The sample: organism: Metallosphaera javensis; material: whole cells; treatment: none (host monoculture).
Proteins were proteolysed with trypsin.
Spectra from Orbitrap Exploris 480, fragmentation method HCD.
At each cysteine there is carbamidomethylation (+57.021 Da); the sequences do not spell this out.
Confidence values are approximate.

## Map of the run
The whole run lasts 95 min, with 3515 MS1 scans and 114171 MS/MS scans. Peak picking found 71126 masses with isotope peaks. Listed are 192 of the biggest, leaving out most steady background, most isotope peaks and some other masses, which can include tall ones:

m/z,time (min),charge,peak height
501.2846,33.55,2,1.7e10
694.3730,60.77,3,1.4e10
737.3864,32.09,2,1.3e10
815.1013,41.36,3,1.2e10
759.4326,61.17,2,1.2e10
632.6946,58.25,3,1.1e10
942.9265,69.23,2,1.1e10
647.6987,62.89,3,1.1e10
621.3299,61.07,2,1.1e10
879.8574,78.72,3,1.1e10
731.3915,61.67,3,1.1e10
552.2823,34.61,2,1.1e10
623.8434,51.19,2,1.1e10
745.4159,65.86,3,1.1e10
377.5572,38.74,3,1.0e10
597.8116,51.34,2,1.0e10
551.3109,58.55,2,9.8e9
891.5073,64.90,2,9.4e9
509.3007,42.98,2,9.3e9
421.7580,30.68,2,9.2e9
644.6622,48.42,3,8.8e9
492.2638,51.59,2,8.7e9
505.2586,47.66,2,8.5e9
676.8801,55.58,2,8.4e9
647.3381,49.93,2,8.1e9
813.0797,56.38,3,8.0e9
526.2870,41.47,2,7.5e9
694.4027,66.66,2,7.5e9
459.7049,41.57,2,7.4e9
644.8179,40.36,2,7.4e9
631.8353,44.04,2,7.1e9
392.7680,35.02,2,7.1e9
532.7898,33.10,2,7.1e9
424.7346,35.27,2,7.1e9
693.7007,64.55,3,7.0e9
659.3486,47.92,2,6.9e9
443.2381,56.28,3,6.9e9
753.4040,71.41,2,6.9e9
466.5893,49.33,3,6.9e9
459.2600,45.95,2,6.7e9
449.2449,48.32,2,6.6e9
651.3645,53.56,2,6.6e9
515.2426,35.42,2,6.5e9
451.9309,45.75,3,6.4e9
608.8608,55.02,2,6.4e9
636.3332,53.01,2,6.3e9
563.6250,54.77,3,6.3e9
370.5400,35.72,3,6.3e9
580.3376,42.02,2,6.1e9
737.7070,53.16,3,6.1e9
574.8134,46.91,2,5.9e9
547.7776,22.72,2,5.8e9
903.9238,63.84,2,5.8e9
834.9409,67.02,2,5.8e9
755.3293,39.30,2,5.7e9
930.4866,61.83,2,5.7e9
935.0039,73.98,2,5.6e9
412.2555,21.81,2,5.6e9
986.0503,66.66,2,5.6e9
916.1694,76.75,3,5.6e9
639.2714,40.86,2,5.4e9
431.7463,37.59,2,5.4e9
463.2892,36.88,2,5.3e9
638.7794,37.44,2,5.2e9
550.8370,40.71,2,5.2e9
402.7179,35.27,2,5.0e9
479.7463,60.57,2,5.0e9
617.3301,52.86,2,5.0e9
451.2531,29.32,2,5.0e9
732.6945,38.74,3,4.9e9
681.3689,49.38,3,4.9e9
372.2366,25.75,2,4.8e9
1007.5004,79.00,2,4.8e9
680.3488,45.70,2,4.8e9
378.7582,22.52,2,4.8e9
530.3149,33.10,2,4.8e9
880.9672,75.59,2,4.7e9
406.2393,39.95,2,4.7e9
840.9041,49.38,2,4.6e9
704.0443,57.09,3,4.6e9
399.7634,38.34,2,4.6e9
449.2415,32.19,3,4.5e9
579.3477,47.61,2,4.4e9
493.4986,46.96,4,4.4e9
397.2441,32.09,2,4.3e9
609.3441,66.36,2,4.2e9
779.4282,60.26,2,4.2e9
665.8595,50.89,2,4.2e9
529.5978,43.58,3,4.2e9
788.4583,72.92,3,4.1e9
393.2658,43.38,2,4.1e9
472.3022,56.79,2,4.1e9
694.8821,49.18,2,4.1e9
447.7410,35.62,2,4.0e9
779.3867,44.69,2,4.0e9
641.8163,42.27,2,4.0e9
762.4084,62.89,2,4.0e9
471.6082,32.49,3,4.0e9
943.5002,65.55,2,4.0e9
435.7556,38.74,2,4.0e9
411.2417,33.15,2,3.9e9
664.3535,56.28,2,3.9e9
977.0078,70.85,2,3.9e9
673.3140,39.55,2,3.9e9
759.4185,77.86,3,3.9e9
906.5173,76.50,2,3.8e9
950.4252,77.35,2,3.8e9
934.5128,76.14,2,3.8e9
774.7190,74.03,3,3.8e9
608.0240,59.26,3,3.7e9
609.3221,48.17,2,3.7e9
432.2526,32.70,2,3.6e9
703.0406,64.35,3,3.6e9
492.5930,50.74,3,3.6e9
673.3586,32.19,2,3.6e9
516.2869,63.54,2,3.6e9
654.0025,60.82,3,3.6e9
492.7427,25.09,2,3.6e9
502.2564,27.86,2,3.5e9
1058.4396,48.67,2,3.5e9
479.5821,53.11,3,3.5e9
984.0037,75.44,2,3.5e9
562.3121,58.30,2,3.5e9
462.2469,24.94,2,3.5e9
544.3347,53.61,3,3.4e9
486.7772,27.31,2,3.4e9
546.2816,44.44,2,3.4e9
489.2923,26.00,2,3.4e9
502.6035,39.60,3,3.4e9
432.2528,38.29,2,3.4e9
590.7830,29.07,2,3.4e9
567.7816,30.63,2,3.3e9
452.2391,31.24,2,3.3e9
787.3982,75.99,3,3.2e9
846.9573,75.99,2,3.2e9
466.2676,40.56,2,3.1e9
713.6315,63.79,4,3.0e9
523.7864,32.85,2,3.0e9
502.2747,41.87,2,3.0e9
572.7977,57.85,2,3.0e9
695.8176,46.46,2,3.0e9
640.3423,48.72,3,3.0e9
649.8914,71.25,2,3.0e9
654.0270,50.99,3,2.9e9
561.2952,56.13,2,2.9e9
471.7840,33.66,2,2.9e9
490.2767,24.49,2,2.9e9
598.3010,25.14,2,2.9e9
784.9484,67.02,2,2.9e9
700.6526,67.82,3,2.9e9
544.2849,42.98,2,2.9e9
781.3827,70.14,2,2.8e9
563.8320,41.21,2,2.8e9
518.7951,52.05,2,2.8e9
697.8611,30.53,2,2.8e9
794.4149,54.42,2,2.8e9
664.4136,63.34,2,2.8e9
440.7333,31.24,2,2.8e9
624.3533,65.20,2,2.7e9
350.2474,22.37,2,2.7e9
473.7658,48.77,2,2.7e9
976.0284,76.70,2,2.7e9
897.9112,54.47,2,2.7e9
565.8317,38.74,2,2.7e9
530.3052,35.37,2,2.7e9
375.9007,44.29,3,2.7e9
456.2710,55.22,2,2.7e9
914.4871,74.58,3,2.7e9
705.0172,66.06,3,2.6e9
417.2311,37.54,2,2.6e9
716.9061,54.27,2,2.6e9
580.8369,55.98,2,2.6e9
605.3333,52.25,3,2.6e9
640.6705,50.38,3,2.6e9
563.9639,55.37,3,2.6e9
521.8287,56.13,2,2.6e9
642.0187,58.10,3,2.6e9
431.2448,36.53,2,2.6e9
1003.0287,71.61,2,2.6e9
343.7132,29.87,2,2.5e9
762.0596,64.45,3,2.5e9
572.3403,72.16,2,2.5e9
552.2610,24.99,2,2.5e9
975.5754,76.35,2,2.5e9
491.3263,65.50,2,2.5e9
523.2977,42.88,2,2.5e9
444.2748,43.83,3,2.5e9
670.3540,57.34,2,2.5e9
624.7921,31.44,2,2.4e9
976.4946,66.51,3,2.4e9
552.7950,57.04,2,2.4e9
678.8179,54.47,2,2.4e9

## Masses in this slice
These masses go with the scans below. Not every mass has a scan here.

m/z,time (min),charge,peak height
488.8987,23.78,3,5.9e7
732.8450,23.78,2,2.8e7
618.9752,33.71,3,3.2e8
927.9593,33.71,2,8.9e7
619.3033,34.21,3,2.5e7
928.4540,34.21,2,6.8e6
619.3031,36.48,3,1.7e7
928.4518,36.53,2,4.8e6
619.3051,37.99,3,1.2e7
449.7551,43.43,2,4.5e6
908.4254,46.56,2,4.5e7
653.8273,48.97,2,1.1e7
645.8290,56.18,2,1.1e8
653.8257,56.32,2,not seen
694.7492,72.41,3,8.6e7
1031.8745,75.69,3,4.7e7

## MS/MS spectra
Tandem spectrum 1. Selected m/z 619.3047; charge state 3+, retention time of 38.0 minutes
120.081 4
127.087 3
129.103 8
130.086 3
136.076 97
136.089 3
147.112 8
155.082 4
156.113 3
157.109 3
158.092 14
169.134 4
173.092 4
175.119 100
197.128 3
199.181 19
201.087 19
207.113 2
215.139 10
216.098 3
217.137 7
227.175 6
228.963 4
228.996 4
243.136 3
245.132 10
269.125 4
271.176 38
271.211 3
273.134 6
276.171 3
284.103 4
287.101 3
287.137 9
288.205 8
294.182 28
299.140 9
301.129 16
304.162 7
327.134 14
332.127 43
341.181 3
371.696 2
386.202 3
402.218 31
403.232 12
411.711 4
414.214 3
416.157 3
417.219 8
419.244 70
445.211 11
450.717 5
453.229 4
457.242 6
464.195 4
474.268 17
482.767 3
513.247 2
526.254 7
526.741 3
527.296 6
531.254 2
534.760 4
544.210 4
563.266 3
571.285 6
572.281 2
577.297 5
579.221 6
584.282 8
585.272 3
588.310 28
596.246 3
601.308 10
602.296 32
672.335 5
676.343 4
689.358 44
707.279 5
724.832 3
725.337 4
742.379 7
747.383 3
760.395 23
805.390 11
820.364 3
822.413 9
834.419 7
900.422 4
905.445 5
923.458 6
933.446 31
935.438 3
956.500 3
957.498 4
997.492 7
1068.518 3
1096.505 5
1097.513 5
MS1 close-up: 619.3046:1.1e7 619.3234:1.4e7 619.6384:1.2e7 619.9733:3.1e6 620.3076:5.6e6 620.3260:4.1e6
First choice: LIYHYN[Deamidated]QYATNAVER, 95%
Explained peaks:
136.076	Imm-Y
155.082	internal AT-H2O
157.109	y1-H2O+
158.092	y1-NH3+
173.092	internal AT
175.119	y1+
199.181	a2+
216.098	internal TN
227.175	b2+
273.134	internal YH-CO
287.137	y2-NH3+
301.129	internal YH
304.162	y2+
371.696	y7-H2O++
386.202	y3-NH3+
403.232	y3+
414.214	internal IYH
416.157	internal HYN[Deamidated]
453.229	y8-H2O++
457.242	y4-NH3+
464.195	internal YHY
474.268	y4+
527.296	b4+
571.285	y5-NH3+
579.221	internal YHYN[Deamidated]
584.282	b9++
588.310	y5+
672.335	y6-NH3+
689.358	y6+
724.832	y12-H2O++
725.337	y12-H2O++ M+1
742.379	y7-H2O+
760.395	y7+
805.390	b6+
905.445	y8-H2O+
923.458	y8+
933.446	b7+
1068.518	a8+
1096.505	b8+
1097.513	b8+ M+1

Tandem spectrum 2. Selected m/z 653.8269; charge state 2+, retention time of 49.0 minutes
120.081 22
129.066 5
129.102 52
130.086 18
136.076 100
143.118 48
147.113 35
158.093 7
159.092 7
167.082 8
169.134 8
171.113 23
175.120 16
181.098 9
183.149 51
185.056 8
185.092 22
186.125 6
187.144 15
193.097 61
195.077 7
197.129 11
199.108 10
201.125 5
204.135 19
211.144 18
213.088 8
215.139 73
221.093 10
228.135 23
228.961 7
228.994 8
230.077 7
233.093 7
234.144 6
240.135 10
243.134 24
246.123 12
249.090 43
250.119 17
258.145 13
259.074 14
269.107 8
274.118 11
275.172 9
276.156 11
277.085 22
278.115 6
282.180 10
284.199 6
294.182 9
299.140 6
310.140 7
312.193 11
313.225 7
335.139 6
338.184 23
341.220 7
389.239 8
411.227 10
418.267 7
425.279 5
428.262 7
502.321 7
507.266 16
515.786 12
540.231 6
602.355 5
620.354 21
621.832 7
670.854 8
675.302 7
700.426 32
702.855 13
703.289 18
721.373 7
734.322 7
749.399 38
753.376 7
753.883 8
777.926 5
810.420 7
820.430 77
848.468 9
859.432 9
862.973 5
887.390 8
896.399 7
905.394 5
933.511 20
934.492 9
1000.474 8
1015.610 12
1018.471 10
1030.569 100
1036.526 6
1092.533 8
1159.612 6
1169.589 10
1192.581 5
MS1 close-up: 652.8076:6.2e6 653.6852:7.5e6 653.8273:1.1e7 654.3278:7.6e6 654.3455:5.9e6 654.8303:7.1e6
First choice: M[Oxidation]EPIAEIAFNR, 99%
Explained peaks:
120.081	Imm-F
158.093	y1-NH3+
175.120	y1+
213.088	b2-CH4SO+
249.090	a2+
259.074	b2-H2O+
277.085	b2+
282.180	internal PIA
310.140	b3-CH4SO+
411.227	internal EPIA
507.266	y4+
515.786	y9++
620.354	y5+
621.832	precursor-CH4SO++
749.399	y6+
820.430	y7+
933.511	y8+
1000.474	b9-H2O+
1030.569	y9+
1159.612	y10+

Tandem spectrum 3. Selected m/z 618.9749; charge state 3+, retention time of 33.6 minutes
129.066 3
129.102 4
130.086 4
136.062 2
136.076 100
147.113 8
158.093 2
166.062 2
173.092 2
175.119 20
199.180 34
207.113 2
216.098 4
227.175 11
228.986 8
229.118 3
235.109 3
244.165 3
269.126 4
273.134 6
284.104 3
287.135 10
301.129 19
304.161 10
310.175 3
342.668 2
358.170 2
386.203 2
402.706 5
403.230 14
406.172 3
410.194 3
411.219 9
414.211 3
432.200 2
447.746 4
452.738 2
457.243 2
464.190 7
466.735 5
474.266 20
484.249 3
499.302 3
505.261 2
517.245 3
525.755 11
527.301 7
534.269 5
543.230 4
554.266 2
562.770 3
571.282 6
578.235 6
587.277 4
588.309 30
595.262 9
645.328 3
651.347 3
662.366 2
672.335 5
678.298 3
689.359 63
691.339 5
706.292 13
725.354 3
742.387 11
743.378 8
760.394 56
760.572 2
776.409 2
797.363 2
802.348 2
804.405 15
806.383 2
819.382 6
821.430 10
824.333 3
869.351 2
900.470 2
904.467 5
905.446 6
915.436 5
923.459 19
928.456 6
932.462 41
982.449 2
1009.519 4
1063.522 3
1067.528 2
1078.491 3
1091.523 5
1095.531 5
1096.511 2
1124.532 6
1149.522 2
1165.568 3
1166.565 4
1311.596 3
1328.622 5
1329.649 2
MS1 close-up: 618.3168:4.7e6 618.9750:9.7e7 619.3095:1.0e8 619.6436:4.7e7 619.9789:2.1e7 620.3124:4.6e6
Against scan 1, the neutral mass is about 0.99 Da lighter. Shared peaks include scan 1's y1+, y2+, y3+, y4+, y5+, y6+, y7+ and y8+. Shifted by that mass: scan 1's b6+ to 804.405, b7+ to 932.462, b8+ to 1095.531.
First choice: LIYHYNQYATNAVER, 99%
Explained peaks:
136.076	Imm-Y
158.093	y1-NH3+
173.092	internal AT
175.119	y1+
199.180	a2+
207.113	internal YA-CO
216.098	internal TN
227.175	b2+
229.118	internal VE
235.109	internal YA
273.134	internal YH-CO
287.135	y2-NH3+
301.129	internal YH
304.161	y2+
358.170	internal ATNA
386.203	y3-NH3+
402.706	b6++
403.230	y3+
406.172	internal YNQ
414.211	internal IYH
457.243	y4-NH3+
464.190	internal YHY
466.735	b7++
474.266	y4+
499.302	a4+
527.301	b4+
543.230	internal HYNQ
571.282	y5-NH3+
578.235	internal YHYN
588.309	y5+
672.335	y6-NH3+
689.359	y6+
742.387	y7-H2O+
760.394	y7+
776.409	a6+
804.405	b6+
904.467	a7+
905.446	y8-H2O+
915.436	b7-NH3+
923.459	y8+
932.462	b7+
1067.528	a8+
1078.491	b8-NH3+
1095.531	b8+
1165.568	y10+
1166.565	b9+
1311.596	y11-NH3+
1328.622	y11+

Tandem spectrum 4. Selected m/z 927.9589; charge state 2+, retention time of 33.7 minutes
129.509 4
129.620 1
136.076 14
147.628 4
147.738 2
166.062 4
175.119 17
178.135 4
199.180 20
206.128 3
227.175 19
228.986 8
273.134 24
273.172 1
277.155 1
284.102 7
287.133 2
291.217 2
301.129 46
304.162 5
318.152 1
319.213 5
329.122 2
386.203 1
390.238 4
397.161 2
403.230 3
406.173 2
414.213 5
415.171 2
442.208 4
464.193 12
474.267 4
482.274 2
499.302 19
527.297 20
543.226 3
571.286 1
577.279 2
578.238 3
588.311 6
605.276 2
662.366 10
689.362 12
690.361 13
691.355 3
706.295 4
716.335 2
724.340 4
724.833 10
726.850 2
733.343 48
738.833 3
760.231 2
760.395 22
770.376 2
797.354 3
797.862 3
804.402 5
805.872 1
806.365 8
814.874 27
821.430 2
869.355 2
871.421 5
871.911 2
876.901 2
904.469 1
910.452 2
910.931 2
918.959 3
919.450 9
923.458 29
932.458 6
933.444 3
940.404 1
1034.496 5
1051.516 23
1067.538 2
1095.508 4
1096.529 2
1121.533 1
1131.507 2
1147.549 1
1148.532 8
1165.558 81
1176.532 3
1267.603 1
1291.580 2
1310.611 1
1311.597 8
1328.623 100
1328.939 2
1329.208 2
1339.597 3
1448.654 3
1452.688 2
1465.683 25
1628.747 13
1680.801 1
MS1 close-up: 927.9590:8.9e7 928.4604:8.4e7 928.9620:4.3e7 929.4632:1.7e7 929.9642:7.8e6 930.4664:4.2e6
The same neutral mass as scan 3, at another charge and at about the same time. The peaks in common include that scan's y3+, y4+, y5+, y6+, y7+, y8+, y10+ and y11+.
First choice: LIYHYNQYATNAVER, 99%
Explained peaks:
136.076	Imm-Y
175.119	y1+
199.180	a2+
227.175	b2+
273.134	internal YH-CO
277.155	internal IY
287.133	y2-NH3+
301.129	internal YH
304.162	y2+
386.203	y3-NH3+
390.238	b3+
403.230	y3+
406.173	internal YNQ
414.213	internal IYH
415.171	internal HYN
464.193	internal YHY
474.267	y4+
499.302	a4+
527.297	b4+
571.286	y5-NH3+
577.279	internal IYHY
578.238	internal YHYN
588.311	y5+
662.366	a5+
689.362	y6+
690.361	b5+
724.340	y12-H2O++
724.833	y12-NH3++
726.850	b12++
733.343	y12++
760.395	y7+
804.402	b6+
805.872	y13-H2O++
806.365	y13-NH3++
814.874	y13++
871.421	y14++
904.469	a7+
918.959	precursor-H2O++
919.450	precursor-NH3++
923.458	y8+
932.458	b7+
1034.496	y9-NH3+
1051.516	y9+
1147.549	y10-H2O+
1165.558	y10+
1267.603	b10+
1310.611	y11-H2O+
1311.597	y11-NH3+
1328.623	y11+
1448.654	y12-NH3+
1452.688	b12+
1465.683	y12+
1628.747	y13+
1680.801	b14+

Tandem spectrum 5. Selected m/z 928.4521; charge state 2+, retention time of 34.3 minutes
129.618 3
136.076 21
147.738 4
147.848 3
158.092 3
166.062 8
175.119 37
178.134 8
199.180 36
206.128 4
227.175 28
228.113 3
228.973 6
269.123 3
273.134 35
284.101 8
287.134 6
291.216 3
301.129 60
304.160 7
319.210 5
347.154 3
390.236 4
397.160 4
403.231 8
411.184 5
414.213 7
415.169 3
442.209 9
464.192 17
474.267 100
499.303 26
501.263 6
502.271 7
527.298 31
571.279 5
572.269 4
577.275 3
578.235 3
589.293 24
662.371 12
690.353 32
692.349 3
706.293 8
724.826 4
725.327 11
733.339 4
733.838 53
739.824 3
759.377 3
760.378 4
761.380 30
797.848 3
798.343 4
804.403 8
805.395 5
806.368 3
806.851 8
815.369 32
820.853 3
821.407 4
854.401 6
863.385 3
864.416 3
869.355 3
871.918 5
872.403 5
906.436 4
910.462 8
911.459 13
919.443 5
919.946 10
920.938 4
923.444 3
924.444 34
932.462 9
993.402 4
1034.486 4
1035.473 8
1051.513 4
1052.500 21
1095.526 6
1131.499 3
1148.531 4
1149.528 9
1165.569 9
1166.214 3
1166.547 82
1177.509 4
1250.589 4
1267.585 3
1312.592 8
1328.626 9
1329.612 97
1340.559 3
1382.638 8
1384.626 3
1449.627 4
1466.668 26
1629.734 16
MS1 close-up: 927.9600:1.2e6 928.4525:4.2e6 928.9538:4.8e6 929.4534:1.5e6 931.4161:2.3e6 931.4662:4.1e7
The same neutral mass as scan 1, at another charge, but 4 min earlier. A modification may sit on another residue here, which would move the fragments between the two sites. Shared peaks include that scan's b2+, b4+, y1+, y2+, y3+ and y4+.
First choice: LIYHYNQYATN[Deamidated]AVER, 99%
Explained peaks:
136.076	Imm-Y
158.092	y1-NH3+
175.119	y1+
199.180	a2+
227.175	b2+
273.134	internal YH-CO
287.134	y2-NH3+
301.129	internal YH
304.160	y2+
390.236	b3+
403.231	y3+
414.213	internal IYH
464.192	internal YHY
474.267	y4+
499.303	a4+
527.298	b4+
571.279	y5-H2O+
572.269	y5-NH3+
577.275	internal IYHY
578.235	internal YHYN
589.293	y5+
690.353	b5+
724.826	y12-H2O++
725.327	y12-NH3++
733.838	y12++
761.380	y7+
804.403	b6+
806.368	y13-H2O++
806.851	y13-NH3++
815.369	y13++
871.918	y14++
906.436	y8-H2O+
919.443	precursor-H2O++
919.946	precursor-NH3++
924.444	y8+
932.462	b7+
1034.486	y9-H2O+
1035.473	y9-NH3+
1052.500	y9+
1095.526	b8+
1149.528	b9-NH3+
1250.589	b10-NH3+
1312.592	y11-NH3+
1329.612	y11+
1382.638	b11+
1449.627	y12-NH3+
1466.668	y12+
1629.734	y13+

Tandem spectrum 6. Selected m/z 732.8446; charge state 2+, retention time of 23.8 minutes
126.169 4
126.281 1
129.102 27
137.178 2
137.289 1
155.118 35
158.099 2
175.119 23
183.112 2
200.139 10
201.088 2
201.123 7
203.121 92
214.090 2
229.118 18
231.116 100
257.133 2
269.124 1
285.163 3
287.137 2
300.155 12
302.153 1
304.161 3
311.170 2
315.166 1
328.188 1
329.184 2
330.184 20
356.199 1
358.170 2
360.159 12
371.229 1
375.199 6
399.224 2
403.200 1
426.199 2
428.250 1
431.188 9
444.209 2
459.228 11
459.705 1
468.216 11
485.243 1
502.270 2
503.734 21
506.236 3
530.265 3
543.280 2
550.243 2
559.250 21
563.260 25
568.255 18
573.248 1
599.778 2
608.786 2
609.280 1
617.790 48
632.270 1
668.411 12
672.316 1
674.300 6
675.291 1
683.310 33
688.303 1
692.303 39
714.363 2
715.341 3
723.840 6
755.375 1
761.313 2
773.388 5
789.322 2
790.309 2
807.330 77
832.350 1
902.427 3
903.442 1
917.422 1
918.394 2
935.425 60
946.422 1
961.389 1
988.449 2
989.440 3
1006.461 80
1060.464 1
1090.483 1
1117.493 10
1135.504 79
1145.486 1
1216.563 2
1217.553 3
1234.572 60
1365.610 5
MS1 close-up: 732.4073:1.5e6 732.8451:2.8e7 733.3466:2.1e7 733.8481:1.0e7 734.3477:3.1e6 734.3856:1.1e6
First choice: VMVEDLCKWER, 90%
Explained peaks:
175.119	y1+
203.121	a2+
231.116	b2+
287.137	y2-NH3+
304.161	y2+
330.184	b3+
459.228	b4+
503.734	y7++
559.250	y8-H2O++
568.255	y8++
608.786	y9-H2O++
609.280	y9-NH3++
617.790	y9++
674.300	y10-H2O++
683.310	y10++
723.840	precursor-H2O++
988.449	y7-H2O+
989.440	y7-NH3+
1006.461	y7+
1117.493	y8-H2O+
1135.504	y8+
1216.563	y9-H2O+
1217.553	y9-NH3+
1234.572	y9+
1365.610	y10+

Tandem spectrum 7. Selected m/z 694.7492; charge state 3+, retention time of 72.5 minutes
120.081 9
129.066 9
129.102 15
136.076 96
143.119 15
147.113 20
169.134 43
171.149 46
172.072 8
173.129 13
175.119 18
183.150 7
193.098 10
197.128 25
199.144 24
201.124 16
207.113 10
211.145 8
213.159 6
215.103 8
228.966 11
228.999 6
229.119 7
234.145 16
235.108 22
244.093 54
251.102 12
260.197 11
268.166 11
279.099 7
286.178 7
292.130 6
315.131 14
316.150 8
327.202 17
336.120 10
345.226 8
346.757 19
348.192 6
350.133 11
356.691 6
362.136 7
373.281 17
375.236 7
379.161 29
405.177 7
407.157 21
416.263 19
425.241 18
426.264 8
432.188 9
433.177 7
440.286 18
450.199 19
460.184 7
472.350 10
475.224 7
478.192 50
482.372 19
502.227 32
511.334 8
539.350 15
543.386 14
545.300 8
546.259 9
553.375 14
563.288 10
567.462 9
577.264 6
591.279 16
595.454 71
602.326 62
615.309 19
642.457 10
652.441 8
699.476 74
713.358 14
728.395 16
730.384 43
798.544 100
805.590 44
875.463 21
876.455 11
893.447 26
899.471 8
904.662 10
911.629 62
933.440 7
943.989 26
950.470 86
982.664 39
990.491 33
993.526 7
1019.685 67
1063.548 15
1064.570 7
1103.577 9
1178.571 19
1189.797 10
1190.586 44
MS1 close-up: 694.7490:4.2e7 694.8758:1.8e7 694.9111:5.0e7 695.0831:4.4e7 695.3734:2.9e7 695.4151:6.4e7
First choice: KLILLPLIDIGYQGEAGLR, 99%
Explained peaks:
136.076	Imm-Y
169.134	b3-H2O++
175.119	y1+
315.131	internal QGE
345.226	y3+
356.691	y7-H2O++
416.263	y4+
545.300	y5+
602.326	y6+
713.358	y7-NH3+
730.384	y7+
893.447	y8+
904.662	b8+
933.440	y9-NH3+
950.470	y9+
1019.685	b9+
1063.548	y10+
1178.571	y11+
1189.797	b11+
Probable co-eluting peptide: AGDYAIVGVAVLLK [z=2] - b2+ 129.066, y1+ 147.113, b3+ 244.093, y2+ 260.197, y3+ 373.281, b4+ 407.157, y4+ 472.350, b5+ 478.192, y5+ 543.386, b6+ 591.279, y6+ 642.457, y7+ 699.476, y8+ 798.544, y9+ 911.629, y10+ 982.664

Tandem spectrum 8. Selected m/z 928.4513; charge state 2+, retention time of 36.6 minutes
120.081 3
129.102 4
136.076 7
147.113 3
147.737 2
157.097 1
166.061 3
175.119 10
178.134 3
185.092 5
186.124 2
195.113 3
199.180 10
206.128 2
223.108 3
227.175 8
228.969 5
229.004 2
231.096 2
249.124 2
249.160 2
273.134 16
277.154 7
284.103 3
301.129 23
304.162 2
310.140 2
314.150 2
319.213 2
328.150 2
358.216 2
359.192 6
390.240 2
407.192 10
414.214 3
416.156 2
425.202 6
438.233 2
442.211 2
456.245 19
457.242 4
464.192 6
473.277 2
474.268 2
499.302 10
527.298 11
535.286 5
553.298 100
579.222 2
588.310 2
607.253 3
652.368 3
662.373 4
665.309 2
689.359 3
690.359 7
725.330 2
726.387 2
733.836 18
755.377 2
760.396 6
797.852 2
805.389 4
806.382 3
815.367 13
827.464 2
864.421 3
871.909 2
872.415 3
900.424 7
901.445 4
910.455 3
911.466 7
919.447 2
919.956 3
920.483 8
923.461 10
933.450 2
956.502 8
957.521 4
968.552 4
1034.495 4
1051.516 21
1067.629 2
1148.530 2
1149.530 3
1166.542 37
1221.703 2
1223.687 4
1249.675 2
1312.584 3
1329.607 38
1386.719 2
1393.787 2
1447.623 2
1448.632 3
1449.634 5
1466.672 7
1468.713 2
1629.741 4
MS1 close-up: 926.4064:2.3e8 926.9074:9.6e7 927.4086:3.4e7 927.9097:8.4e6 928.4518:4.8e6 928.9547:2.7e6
The same precursor as scan 5, but 2 min later. A modification may sit on another residue here, which would move the fragments between the two sites. The peaks in common include that scan's y2+, y4+, y11+, y12+, y12++, y13+, y13++ and y14++.
First choice: LIYHYN[Deamidated]QYATNAVER, 99%
Explained peaks:
136.076	Imm-Y
175.119	y1+
199.180	a2+
227.175	b2+
249.160	internal IY-CO
273.134	internal YH-CO
277.154	internal IY
301.129	internal YH
304.162	y2+
390.240	b3+
414.214	internal IYH
416.156	internal HYN[Deamidated]
457.242	y4-NH3+
464.192	internal YHY
474.268	y4+
499.302	a4+
527.298	b4+
579.222	internal YHYN[Deamidated]
588.310	y5+
665.309	y11++
689.359	y6+
690.359	b5+
725.330	y12-NH3++
733.836	y12++
760.396	y7+
805.389	b6+
815.367	y13++
871.909	y14++
872.415	y14++ M+1
919.447	precursor-H2O++
919.956	precursor-H2O++ M+1
923.461	y8+
933.450	b7+
1034.495	y9-NH3+
1051.516	y9+
1148.530	y10-H2O+
1149.530	b9-H2O+
1166.542	y10+
1312.584	y11-NH3+
1329.607	y11+
1449.634	y12-NH3+
1466.672	y12+
1629.741	y13+

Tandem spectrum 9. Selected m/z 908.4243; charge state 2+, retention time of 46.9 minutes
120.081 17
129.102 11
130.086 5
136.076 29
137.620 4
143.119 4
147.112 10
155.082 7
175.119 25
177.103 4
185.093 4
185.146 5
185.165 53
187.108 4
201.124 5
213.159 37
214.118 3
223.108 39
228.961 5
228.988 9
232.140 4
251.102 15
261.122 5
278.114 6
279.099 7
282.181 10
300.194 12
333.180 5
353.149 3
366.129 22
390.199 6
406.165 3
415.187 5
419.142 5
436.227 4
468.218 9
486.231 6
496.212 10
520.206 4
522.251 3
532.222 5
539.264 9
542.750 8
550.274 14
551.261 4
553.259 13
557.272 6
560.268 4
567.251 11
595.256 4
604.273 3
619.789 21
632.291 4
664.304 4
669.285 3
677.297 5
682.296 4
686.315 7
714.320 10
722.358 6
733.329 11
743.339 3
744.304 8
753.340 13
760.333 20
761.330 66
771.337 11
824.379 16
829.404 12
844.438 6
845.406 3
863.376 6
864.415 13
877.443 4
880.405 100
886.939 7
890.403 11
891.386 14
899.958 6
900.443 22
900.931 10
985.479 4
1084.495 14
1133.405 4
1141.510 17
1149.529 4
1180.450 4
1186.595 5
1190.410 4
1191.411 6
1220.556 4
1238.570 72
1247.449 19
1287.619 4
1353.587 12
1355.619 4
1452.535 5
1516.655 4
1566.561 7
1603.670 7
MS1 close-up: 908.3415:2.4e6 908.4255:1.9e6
First choice: LVSYDPGPYAAEYGGEK, 99%
Explained peaks:
129.102	y1-H2O+
130.086	y1-NH3+
136.076	Imm-Y
147.112	y1+
185.165	a2+
213.159	b2+
278.114	internal YGG
282.181	b3-H2O+
300.194	b3+
333.180	y3+
366.129	internal SYD
390.199	y4+
486.231	internal PGPYA
542.750	y10++
553.259	y5+
557.272	internal PGPYAA
560.268	b5-H2O+
619.789	y12++
664.304	y6-H2O+
677.297	y13++
682.296	y6+
753.340	y7+
824.379	y8+
829.404	b8+
1084.495	y10+
1141.510	y11+
1220.556	y12-H2O+
1238.570	y12+
1353.587	y13+
1516.655	y14+
1603.670	y15+

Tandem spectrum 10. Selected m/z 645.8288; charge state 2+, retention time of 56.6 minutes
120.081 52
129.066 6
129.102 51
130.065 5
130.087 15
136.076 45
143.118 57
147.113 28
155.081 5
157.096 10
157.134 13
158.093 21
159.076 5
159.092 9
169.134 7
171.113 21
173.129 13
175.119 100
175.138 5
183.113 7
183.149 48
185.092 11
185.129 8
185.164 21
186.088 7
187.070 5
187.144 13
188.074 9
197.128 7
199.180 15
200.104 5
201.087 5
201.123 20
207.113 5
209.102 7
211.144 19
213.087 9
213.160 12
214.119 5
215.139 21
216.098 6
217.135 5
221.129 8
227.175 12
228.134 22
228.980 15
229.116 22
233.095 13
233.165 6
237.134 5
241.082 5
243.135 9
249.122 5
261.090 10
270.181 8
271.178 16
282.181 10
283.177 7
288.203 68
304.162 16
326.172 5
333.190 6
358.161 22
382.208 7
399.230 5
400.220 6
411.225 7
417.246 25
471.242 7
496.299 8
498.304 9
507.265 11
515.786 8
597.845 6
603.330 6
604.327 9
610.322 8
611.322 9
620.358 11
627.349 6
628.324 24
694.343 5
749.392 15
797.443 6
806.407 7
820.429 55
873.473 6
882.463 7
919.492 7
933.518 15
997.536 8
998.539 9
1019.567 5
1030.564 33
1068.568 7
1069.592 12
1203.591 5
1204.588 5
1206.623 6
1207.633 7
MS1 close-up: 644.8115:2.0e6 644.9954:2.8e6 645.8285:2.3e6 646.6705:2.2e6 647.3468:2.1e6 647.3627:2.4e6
Relative to scan 2, the neutral mass is about 16.00 Da lighter. The peaks in common include that scan's y1+, y4+, y5+, y6+, y7+, y8+, y9+ and y9++. Shifted by that mass: that scan's b2+ to 261.090.
First choice: MEPIAEIAFNR, 99%
Explained peaks:
120.081	Imm-F
158.093	y1-NH3+
175.119	y1+
233.095	a2+
261.090	b2+
282.181	internal PIA
411.225	internal EPIA
507.265	y4+
515.786	y9++
603.330	y5-NH3+
620.358	y5+
749.392	y6+
820.429	y7+
933.518	y8+
1030.564	y9+

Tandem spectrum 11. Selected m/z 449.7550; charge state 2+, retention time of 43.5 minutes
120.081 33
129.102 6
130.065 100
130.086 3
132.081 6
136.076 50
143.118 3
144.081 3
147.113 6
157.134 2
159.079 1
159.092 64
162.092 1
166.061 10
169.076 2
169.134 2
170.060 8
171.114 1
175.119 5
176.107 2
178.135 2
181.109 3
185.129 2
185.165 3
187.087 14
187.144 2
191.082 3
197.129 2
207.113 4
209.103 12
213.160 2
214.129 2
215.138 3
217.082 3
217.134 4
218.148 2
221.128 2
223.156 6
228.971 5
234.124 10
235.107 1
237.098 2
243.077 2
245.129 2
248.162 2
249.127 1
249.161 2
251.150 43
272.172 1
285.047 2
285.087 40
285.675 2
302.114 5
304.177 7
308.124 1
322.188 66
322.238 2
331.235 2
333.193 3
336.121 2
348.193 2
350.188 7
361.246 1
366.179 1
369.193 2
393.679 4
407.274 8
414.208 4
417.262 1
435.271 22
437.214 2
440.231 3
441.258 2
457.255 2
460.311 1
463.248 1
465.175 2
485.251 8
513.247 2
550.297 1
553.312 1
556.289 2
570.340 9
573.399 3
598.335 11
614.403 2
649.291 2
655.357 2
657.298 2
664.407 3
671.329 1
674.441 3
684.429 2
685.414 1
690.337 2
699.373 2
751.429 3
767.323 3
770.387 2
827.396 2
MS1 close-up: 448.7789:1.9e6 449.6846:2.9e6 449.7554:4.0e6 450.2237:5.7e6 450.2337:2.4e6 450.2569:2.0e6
First choice: FSYGLLAK, 50%; alternatively other, 50%
Explained peaks:
120.081	Imm-F
129.102	y1-H2O+
130.086	y1-NH3+
136.076	Imm-Y
147.113	y1+
207.113	a2+
218.148	y2+
235.107	b2+
331.235	y3+
664.407	y6+
751.429	y7+

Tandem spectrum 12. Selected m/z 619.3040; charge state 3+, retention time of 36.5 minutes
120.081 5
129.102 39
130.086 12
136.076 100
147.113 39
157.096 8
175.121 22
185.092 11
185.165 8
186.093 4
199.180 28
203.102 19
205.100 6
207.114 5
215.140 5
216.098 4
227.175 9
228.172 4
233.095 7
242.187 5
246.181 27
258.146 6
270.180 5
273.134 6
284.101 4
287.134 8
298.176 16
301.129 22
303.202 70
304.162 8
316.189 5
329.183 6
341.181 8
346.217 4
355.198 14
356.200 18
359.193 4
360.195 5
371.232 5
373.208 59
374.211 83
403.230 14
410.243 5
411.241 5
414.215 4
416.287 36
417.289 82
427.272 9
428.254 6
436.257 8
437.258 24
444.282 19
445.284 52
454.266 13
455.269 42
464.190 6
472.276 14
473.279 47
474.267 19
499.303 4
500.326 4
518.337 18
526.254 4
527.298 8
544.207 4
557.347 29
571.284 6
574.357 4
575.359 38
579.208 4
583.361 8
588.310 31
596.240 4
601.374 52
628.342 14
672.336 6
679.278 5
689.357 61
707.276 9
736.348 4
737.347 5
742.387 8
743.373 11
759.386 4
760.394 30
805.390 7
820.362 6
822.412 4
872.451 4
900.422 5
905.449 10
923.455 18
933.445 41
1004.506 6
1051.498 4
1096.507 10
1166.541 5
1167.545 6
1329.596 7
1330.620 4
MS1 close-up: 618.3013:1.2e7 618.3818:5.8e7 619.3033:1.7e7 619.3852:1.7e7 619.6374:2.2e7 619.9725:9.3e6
Same neutral mass as scan 5, at another charge, but 2 min later. A modification may sit on another residue here, which would move the fragments between the two sites. The peaks in common include scan 5's b2+, b4+, y1+, y2+, y3+, y4+ and y11+.
First choice: LIYHYN[Deamidated]QYATNAVER, 95%
Explained peaks:
136.076	Imm-Y
175.121	y1+
199.180	a2+
227.175	b2+
287.134	y2-NH3+
304.162	y2+
403.230	y3+
414.215	internal IYH
464.190	internal YHY
474.267	y4+
499.303	a4+
527.298	b4+
571.284	y5-NH3+
588.310	y5+
672.336	y6-NH3+
689.357	y6+
742.387	y7-H2O+
743.373	y7-NH3+
760.394	y7+
805.390	b6+
905.449	y8-H2O+
923.455	y8+
933.445	b7+
1096.507	b8+
1166.541	y10+
1167.545	b9+
1329.596	y11+

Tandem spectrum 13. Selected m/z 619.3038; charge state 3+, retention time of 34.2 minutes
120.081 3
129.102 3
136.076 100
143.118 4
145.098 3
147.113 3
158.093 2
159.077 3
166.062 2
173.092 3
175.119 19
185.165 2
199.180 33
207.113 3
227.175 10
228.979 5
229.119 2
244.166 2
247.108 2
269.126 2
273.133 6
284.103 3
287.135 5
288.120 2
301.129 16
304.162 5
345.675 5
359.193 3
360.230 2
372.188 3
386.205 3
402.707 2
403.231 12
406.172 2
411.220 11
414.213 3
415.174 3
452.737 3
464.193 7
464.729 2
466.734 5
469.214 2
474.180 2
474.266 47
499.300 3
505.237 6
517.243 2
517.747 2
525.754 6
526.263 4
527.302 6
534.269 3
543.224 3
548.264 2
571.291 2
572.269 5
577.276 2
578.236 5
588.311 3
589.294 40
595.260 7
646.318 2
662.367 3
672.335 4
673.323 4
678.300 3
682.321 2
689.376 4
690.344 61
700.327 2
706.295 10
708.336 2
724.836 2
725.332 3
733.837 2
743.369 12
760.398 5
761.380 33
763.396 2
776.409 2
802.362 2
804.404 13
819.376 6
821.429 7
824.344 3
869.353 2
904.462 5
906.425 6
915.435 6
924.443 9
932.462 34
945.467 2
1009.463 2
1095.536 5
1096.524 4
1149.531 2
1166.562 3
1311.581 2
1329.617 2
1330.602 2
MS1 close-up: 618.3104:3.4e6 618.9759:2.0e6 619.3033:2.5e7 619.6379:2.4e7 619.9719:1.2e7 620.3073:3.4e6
Same neutral mass as scan 5, in a different charge state and at about the same time. The peaks in common include that scan's y2+, y3+, y4+, y5+, y7+, y8+, y11+ and y12++.
First choice: LIYHYNQYATN[Deamidated]AVER, 99%
Explained peaks:
136.076	Imm-Y
145.098	internal AT-CO
158.093	y1-NH3+
173.092	internal AT
175.119	y1+
199.180	a2+
227.175	b2+
229.119	internal VE
273.133	internal YH-CO
287.135	y2-NH3+
288.120	internal ATN[Deamidated]
301.129	internal YH
304.162	y2+
345.675	y6++
372.188	y7-H2O++
386.205	y3-NH3+
402.707	b6++
403.231	y3+
406.172	internal YNQ
414.213	internal IYH
415.174	internal HYN
464.193	internal YHY
466.734	b7++
474.266	y4+
499.300	a4+
517.747	y9-H2O++
527.302	b4+
548.264	b8++
572.269	y5-NH3+
577.276	internal IYHY
578.236	internal YHYN
589.294	y5+
672.335	y6-H2O+
673.323	y6-NH3+
690.344	y6+
724.836	y12-H2O++
725.332	y12-NH3++
733.837	y12++
743.369	y7-H2O+
761.380	y7+
776.409	a6+
804.404	b6+
904.462	a7+
906.425	y8-H2O+
915.435	b7-NH3+
924.443	y8+
932.462	b7+
1095.536	b8+
1149.531	b9-NH3+
1166.562	b9+
1329.617	y11+

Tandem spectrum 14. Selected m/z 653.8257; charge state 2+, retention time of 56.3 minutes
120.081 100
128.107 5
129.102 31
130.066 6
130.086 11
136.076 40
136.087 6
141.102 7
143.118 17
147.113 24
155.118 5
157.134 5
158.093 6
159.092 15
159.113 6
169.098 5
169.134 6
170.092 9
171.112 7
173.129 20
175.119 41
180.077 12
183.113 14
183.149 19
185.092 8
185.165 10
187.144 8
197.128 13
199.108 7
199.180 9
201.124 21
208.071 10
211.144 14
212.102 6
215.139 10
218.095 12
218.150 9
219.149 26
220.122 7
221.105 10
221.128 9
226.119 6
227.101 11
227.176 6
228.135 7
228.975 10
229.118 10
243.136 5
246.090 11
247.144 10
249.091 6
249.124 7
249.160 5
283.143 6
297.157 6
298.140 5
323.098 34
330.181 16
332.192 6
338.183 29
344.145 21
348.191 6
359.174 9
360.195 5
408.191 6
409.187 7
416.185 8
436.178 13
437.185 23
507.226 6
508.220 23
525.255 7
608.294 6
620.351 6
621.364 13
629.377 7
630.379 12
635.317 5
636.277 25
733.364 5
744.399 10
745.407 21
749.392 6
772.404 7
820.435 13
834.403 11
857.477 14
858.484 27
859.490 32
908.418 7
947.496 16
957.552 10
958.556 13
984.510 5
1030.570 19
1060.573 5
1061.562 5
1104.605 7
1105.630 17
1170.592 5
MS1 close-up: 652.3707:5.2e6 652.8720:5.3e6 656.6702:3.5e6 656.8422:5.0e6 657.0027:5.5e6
Same precursor as scan 2, but 7 min later. Recurring here: that scan's y1+, y5+, y6+, y7+ and y9+.
First choice: M[Oxidation]EPIAEIAFNR, 99%
Explained peaks:
120.081	Imm-F
158.093	y1-NH3+
175.119	y1+
249.091	a2+
620.351	y5+
749.392	y6+
820.435	y7+
1030.570	y9+

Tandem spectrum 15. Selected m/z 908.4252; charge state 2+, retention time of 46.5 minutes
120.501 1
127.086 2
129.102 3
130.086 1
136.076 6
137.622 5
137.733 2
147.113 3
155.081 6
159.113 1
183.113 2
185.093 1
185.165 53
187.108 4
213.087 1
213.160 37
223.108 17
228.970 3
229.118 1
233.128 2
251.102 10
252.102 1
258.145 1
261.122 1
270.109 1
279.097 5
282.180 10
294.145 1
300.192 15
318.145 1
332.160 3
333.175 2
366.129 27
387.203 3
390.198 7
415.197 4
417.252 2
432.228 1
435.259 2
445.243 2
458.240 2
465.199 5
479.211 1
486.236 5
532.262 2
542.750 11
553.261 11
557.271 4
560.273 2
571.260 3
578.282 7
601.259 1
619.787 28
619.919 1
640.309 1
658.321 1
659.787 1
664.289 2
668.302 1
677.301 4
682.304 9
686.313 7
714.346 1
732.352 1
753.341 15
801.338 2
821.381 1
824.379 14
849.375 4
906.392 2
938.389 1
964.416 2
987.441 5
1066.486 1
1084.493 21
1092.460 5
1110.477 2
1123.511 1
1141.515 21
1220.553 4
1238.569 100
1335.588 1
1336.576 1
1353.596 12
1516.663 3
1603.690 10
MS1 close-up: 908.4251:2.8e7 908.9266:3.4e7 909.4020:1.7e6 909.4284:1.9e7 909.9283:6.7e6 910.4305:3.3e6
Same precursor as scan 9 and at about the same time. Recurring here: scan 9's y10++, y11+, y12+, y12++, y13+, y13++, y14+ and y15+.
First choice: LVSYDPGPYAAEYGGEK, 99%
Explained peaks:
127.086	internal PG-CO
129.102	y1-H2O+
130.086	y1-NH3+
136.076	Imm-Y
147.113	y1+
155.081	internal PG
159.113	internal VS-CO
185.093	internal DP-CO
185.165	a2+
187.108	internal VS
213.087	internal DP
213.160	b2+
223.108	internal SY-CO
233.128	internal PY-CO
251.102	internal SY
258.145	y2-H2O+
261.122	internal PY
270.109	internal DPG
279.097	internal YD
282.180	b3-H2O+
300.192	b3+
318.145	internal GPY
332.160	internal PYA
333.175	y3+
366.129	internal SYD
390.198	y4+
415.197	internal PGPY
445.243	b4-H2O+
465.199	internal VSYD
486.236	internal PGPYA
542.750	y10++
553.261	y5+
557.271	internal PGPYAA
560.273	b5-H2O+
571.260	y11++
578.282	b5+
619.787	y12++
664.289	y6-H2O+
668.302	y13-H2O++
677.301	y13++
682.304	y6+
714.346	b7-H2O+
732.352	b7+
753.341	y7+
824.379	y8+
987.441	y9+
1066.486	y10-H2O+
1084.493	y10+
1123.511	y11-H2O+
1141.515	y11+
1220.553	y12-H2O+
1238.569	y12+
1335.588	y13-H2O+
1336.576	y13-NH3+
1353.596	y13+
1516.663	y14+
1603.690	y15+

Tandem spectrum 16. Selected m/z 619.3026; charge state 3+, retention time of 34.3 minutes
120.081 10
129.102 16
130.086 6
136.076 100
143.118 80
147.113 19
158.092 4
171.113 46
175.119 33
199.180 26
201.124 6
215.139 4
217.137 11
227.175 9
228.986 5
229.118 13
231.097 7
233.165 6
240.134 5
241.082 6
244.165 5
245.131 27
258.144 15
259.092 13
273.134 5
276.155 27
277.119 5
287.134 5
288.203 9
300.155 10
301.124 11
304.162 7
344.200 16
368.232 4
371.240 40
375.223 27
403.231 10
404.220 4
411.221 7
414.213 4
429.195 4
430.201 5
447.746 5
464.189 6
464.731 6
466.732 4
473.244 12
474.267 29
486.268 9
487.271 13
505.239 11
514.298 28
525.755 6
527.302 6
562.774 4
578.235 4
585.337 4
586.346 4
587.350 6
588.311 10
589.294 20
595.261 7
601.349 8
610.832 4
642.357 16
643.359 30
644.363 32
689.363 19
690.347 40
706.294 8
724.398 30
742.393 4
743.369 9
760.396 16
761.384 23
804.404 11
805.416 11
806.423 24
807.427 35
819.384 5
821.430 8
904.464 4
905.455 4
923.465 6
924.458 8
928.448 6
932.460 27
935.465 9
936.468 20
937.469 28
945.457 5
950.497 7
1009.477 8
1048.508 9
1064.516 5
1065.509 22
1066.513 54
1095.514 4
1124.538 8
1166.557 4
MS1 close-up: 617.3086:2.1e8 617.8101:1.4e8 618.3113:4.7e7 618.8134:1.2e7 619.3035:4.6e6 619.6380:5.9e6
Same neutral mass as scan 8, at another charge, but 2 min earlier. A modification may sit on another residue here, which would move the fragments between the two sites. Recurring here: scan 8's b2+, b4+, y1+, y2+ and y4+.
First choice: LIYHYNQYATN[Deamidated]AVER, 98%
Explained peaks:
136.076	Imm-Y
158.092	y1-NH3+
175.119	y1+
199.180	a2+
227.175	b2+
287.134	y2-NH3+
300.155	internal AVE
304.162	y2+
403.231	y3+
414.213	internal IYH
466.732	b7++
474.267	y4+
527.302	b4+
578.235	internal YHYN
589.294	y5+
690.347	y6+
743.369	y7-H2O+
761.384	y7+
804.404	b6+
904.464	a7+
924.458	y8+
928.448	precursor++
932.460	b7+
1095.514	b8+
1166.557	b9+

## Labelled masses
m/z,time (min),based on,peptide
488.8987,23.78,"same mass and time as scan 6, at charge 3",VMVEDLCKWER
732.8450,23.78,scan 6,VMVEDLCKWER
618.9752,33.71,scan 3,LIYHYNQYATNAVER
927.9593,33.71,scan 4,LIYHYNQYATNAVER
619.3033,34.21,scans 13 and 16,LIYHYNQYATN[Deamidated]AVER
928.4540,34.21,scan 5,LIYHYNQYATN[Deamidated]AVER
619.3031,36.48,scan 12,LIYHYN[Deamidated]QYATNAVER
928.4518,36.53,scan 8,LIYHYN[Deamidated]QYATNAVER
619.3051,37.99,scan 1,LIYHYN[Deamidated]QYATNAVER
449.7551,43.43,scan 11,FSYGLLAK (uncertain)
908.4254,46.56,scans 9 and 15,LVSYDPGPYAAEYGGEK
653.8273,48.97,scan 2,M[Oxidation]EPIAEIAFNR
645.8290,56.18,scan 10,MEPIAEIAFNR
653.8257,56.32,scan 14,M[Oxidation]EPIAEIAFNR
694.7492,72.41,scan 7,KLILLPLIDIGYQGEAGLR
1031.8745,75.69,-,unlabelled